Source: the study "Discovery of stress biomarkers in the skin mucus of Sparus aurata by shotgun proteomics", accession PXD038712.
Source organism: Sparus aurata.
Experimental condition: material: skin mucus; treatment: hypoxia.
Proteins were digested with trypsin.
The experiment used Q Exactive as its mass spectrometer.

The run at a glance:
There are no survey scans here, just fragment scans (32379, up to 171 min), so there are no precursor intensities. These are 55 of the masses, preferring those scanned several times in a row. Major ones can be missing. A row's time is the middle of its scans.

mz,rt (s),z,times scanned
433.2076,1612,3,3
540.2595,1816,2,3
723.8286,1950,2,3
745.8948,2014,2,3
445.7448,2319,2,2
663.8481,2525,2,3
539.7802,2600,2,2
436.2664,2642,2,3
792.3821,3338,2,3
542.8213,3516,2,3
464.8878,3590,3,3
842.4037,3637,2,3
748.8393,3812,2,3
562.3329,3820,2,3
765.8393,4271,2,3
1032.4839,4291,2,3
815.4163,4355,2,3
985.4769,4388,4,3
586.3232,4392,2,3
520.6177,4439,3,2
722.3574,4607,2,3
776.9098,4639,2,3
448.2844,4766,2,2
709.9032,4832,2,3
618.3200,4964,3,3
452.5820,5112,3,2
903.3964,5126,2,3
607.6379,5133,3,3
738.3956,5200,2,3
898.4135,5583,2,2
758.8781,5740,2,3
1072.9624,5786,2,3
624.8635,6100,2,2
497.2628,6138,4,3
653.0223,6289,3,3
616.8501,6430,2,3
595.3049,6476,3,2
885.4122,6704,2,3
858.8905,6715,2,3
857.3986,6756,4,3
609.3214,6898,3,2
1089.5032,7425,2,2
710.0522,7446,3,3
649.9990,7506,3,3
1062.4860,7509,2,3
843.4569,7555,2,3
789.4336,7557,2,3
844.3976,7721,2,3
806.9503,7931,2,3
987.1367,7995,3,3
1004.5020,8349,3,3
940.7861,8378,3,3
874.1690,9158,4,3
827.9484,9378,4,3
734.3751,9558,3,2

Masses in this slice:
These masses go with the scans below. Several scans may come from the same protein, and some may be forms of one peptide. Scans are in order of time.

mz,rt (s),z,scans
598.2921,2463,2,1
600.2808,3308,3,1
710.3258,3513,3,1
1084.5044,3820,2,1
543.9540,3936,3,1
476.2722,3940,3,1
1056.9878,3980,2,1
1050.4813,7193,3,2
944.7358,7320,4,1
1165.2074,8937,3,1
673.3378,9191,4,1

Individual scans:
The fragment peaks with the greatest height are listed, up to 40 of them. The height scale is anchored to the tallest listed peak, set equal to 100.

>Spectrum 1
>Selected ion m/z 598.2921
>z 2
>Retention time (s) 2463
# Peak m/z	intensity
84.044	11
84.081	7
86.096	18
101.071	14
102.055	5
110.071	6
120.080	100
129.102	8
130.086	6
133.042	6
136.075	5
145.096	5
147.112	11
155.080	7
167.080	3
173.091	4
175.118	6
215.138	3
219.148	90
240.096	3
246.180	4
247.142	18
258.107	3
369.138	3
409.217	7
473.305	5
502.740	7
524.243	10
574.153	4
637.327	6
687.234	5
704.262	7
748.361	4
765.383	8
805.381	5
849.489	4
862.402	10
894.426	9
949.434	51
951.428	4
Ions assigned:
immonium K-NH3 84.081
immonium L/I 86.096
immonium F 120.080
y1-H2O 129.102
y1-NH3 130.086
immonium C(cam) 133.042
y1 147.112
a2 219.148
y2 246.180
b2 247.142
y4 473.305
y6 748.361
y7 805.381
y8 862.402
y9 949.434
Match: FVSGGC(+57.02)DNLVK [0.99]

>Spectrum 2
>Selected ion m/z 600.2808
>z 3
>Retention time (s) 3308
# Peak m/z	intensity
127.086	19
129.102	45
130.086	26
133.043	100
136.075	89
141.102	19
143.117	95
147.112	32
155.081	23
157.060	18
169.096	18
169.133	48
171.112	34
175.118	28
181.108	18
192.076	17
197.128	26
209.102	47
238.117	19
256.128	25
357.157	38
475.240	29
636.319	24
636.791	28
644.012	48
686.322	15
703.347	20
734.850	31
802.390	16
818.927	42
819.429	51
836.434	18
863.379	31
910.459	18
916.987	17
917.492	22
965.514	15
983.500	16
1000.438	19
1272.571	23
Ions assigned:
y1-H2O 129.102
y1-NH3 130.086
immonium C(cam) 133.043
a2 143.117
y1 147.112
b2 171.112
internal VC(+57.02)P 357.157
y5 636.319
y10++ 636.791
y11++ 686.322
y12++ 734.850
y7 836.434
y8 983.500
y10 1272.571
Match: AVC(+57.02)PVC(+57.02)EFSLHQSHK [0.99]
Looks chimeric with: AHNSYVQHC(+57.02)IDWNR, 3+, precursor 600.61. Ions: y1 175.118, b2 209.102, y3 475.240, y5 703.347, y6 863.379, y7 1000.438

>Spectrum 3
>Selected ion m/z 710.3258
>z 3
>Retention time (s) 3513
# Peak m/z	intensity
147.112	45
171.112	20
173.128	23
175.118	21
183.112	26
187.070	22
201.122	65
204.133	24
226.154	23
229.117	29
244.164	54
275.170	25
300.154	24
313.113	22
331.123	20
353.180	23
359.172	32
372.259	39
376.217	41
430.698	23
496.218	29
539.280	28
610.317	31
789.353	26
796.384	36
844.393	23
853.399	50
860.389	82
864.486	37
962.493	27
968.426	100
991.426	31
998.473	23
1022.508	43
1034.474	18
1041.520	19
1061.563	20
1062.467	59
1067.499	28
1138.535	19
Ions assigned:
y1 147.112
internal AV 171.112
internal GE 187.070
y2 204.133
y3 275.170
y4 376.217
b8++ 430.698
b9++ 496.218
y5 539.280
y6 610.317
b7 789.353
y8 796.384
y9 853.399
b8 860.389
y10 968.426
b9 991.426
b10-CH4SO 998.473
a10 1034.474
b10 1062.467
y11 1067.499
y12 1138.535
Match: IM(+15.99)RGEADAMAVDGGEAYTAGK [0.99]

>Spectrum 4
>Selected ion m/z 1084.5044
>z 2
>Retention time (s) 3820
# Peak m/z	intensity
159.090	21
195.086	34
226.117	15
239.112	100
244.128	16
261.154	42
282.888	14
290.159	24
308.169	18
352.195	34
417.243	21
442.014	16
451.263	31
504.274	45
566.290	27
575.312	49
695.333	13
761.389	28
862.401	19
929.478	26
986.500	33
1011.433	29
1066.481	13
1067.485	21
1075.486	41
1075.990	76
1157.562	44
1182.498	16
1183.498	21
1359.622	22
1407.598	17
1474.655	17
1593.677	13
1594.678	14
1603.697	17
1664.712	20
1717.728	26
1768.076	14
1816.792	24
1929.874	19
Ions assigned:
immonium W 159.090
internal GPA 226.117
b2 239.112
y2-NH3 244.128
y2 261.154
b3 352.195
y4 417.243
b4 451.263
y5 504.274
b5 566.290
y6 575.312
b6 695.333
y7 761.389
y9 929.478
y10 986.500
b9 1011.433
precursor-H2O++ 1075.486
precursor-NH3++ 1075.990
y12 1157.562
b11 1182.498
b11 13C 1183.498
y14 1359.622
b14 1407.598
b15 1593.677
b15 13C 1594.678
b16 1664.712
y17 1717.728
y18 1816.792
y19 1929.874
Match: HTIVDENSN(+0.98)GNGPAWASGVNK [0.98]

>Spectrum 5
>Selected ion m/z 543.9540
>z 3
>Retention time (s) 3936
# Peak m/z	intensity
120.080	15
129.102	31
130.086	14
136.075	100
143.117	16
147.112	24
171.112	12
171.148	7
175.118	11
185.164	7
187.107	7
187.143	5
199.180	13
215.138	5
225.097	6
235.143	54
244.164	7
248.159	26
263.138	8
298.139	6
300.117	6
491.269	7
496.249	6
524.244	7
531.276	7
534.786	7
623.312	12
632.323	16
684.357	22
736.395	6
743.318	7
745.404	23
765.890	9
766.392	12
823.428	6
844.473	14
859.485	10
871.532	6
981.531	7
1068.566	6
Ions assigned:
y1-H2O 129.102
y1-NH3 130.086
immonium Y 136.075
internal GI-CO 143.117
y1 147.112
internal GI 171.112
internal SH 225.097
a2 235.143
y2 248.159
b2 263.138
internal PAE 298.139
y9++ 491.269
y10++ 534.786
y6 632.323
y13++ 684.357
y7 745.404
y14++ 765.890
y14++ 13C 766.392
y8 844.473
y9 981.531
y10 1068.566
Match: VYGIESHVLSPAETK [0.99]

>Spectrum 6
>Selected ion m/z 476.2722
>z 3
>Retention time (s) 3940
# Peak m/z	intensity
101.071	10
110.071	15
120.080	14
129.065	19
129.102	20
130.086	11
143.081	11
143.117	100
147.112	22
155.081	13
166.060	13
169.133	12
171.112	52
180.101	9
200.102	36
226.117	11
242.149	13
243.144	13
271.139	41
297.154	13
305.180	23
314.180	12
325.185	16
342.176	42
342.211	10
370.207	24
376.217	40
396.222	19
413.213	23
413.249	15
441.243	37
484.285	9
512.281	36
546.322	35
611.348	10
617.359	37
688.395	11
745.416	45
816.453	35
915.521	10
Ions assigned: none made
Match: no reliable match

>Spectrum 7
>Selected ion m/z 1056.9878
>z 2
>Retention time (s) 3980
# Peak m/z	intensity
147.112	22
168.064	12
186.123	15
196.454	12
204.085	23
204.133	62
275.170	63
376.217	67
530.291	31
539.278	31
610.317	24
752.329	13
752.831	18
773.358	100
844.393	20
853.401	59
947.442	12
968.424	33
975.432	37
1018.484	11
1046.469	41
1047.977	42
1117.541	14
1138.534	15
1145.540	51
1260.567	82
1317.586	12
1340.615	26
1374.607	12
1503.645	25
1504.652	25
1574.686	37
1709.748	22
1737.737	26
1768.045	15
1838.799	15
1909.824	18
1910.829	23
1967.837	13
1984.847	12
Relative to scan 3, the neutral mass is about 15.99 Da lighter. Recurring here: that scan's y2, y3, y4, y5, y6, y9, y10 and y12. Shifted by that mass: that scan's b7 to 773.358, b8 to 844.393, b9 to 975.432, b10 to 1046.469.
Ions assigned:
y1 147.112
y2-H2O 186.123
y2 204.133
y3 275.170
y4 376.217
y5 539.278
y6 610.317
b15++ 752.329
b15++ 13C 752.831
b7 773.358
b8 844.393
y9 853.401
a9 947.442
y10 968.424
b9 975.432
b10 1046.469
precursor-H2O++ 1047.977
a11 1117.541
y12 1138.534
b11 1145.540
b12 1260.567
b13 1317.586
y14 1340.615
b14 1374.607
b15 1503.645
b15 13C 1504.652
b16 1574.686
a17 1709.748
b17 1737.737
b18 1838.799
b19 1909.824
b19 13C 1910.829
Match: IMRGEADAMAVDGGEAYTAGK [0.99]

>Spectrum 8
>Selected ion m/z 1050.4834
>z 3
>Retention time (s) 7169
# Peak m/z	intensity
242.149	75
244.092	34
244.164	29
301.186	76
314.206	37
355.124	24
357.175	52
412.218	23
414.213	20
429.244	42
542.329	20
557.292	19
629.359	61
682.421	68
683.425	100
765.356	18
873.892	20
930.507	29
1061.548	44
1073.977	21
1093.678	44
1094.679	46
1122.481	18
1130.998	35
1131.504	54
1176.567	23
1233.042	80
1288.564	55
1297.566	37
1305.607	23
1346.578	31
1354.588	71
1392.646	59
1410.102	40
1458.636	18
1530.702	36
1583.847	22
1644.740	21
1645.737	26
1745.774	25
Ions assigned:
internal LQ 242.149
internal QD 244.092
y2 244.164
y3 301.186
b3 314.206
internal LQD 357.175
y4-NH3 412.218
y4 429.244
y5 542.329
b5 557.292
y6 629.359
y14++ 765.356
y9 930.507
y10 1061.548
y19++ 1073.977
y20-NH3++ 1122.481
y20++ 1130.998
y20++ 13C 1131.504
y11 1176.567
y22++ 1233.042
y23-NH3++ 1288.564
y12 1305.607
y24++ 1354.588
y13 1392.646
y25-NH3++ 1410.102
y15 1644.740
y15 13C 1645.737
y16 1745.774
Match: TVLQDQGFNC(+57.02)QLTDHSEDMGMISIQGPK [0.99]

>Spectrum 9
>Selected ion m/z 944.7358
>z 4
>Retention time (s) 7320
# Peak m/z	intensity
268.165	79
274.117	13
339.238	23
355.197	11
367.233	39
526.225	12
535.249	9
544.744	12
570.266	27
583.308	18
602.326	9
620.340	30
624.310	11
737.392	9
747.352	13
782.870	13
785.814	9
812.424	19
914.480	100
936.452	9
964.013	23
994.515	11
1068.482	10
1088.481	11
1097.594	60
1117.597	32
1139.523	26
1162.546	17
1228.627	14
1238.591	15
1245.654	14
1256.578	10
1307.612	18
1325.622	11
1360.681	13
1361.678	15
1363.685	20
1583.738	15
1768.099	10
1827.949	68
Ions assigned:
internal PAV 268.165
internal SW 274.117
internal PGSL 355.197
internal PAVV 367.233
b11++ 570.266
internal PGSLID 583.308
y5 620.340
b6 624.310
b7 737.392
b14-H2O++ 747.352
b15-H2O++ 782.870
y17++ 914.480
y18++ 964.013
b10 1068.482
y21++ 1097.594
y10 1117.597
b11 1139.523
y11-NH3 1228.627
b12 1238.591
y11 1245.654
b13-H2O 1307.612
b13 1325.622
y12 1360.681
y12 13C 1361.678
y17 1827.949
Match: ISNAHTIGC(+57.02)NAVSWAPAVVPGSLIDQPSGQKPNYVK [0.90]

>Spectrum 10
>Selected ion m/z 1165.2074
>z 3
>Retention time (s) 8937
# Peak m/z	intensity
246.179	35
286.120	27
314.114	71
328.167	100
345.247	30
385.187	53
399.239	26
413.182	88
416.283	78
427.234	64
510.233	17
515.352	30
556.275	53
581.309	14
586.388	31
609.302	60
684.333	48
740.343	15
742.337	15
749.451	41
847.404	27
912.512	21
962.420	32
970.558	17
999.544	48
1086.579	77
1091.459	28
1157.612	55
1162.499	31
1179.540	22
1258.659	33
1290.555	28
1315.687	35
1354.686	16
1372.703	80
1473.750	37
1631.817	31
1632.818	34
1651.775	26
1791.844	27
Ions assigned:
y2 246.179
a3 286.120
b3 314.114
internal PVM 328.167
y3 345.247
a4 385.187
b4 413.182
y4 416.283
internal VPVM 427.234
b5 510.233
y5 515.352
internal PVMVE 556.275
a6 581.309
y6 586.388
b6 609.302
internal PVMVEQ 684.333
b7 740.343
y7 749.451
y8 912.512
y9 999.544
y10 1086.579
y11 1157.612
y12 1258.659
y13 1315.687
y14-H2O 1354.686
y14 1372.703
y15 1473.750
y17 1631.817
y17 13C 1632.818
y18 1791.844
Match: C(+39.99)GLVPVMVEQYDEAQC(+57.02)GTTGGTASSYYAVAVVK [0.70] / other [0.30]

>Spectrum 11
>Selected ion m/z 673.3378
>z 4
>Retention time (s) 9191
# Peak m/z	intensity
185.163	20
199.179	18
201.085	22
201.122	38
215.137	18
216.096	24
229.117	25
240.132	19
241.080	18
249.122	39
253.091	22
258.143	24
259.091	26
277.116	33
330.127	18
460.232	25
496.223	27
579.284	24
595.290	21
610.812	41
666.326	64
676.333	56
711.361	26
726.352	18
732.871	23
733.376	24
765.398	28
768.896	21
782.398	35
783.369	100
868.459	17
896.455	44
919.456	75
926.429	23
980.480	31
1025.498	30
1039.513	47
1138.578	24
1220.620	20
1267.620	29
Ions assigned: none made
Match: none found

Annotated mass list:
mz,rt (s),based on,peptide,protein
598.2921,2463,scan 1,FVSGGC(+57.02)DNLVK,SEC13
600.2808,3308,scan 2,AVC(+57.02)PVC(+57.02)EFSLHQSHK,"Nuclear factor 7, brain-like (A0A671XLX3)"
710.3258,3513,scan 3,IM(+15.99)RGEADAMAVDGGEAYTAGK,Serotransferrin (F2YLA1)
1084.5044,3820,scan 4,HTIVDENSN(+0.98)GNGPAWASGVNK,Serotransferrin (F2YLA1)
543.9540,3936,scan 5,VYGIESHVLSPAETK,SARDH
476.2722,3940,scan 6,not assigned,-
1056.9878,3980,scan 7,IMRGEADAMAVDGGEAYTAGK,Serotransferrin (F2YLA1)
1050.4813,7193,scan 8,TVLQDQGFNC(+57.02)QLTDHSEDMGMISIQGPK,SARDH
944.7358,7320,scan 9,ISNAHTIGC(+57.02)NAVSWAPAVVPGSLIDQPSGQKPNYVK,SEC13
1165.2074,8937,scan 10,C(+39.99)GLVPVMVEQYDEAQC(+57.02)GTTGGTASSYYAVAVVK (uncertain),"Serotransferrin (F2YLA1), if the peptide is right"
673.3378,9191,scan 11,not assigned,-

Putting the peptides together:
- Scans 1 and 9: 2 peptides of Protein SEC13 homolog (SEC13, A0A671U550). These scans cover residues 145-180 and 182-192 of its 320 residues.
- Scans 3, 4 and 7: 2 peptides of Serotransferrin (Tf, F2YLA1). These scans cover residues 383-403 and 543-563 of its 691 residues. Scan 10 may belong here too.
- Scans 5 and 8: 2 peptides of Sarcosine dehydrogenase, mitochondrial (SARDH, A0A671X3W7). These scans cover residues 176-190 and 664-691 of its 921 residues.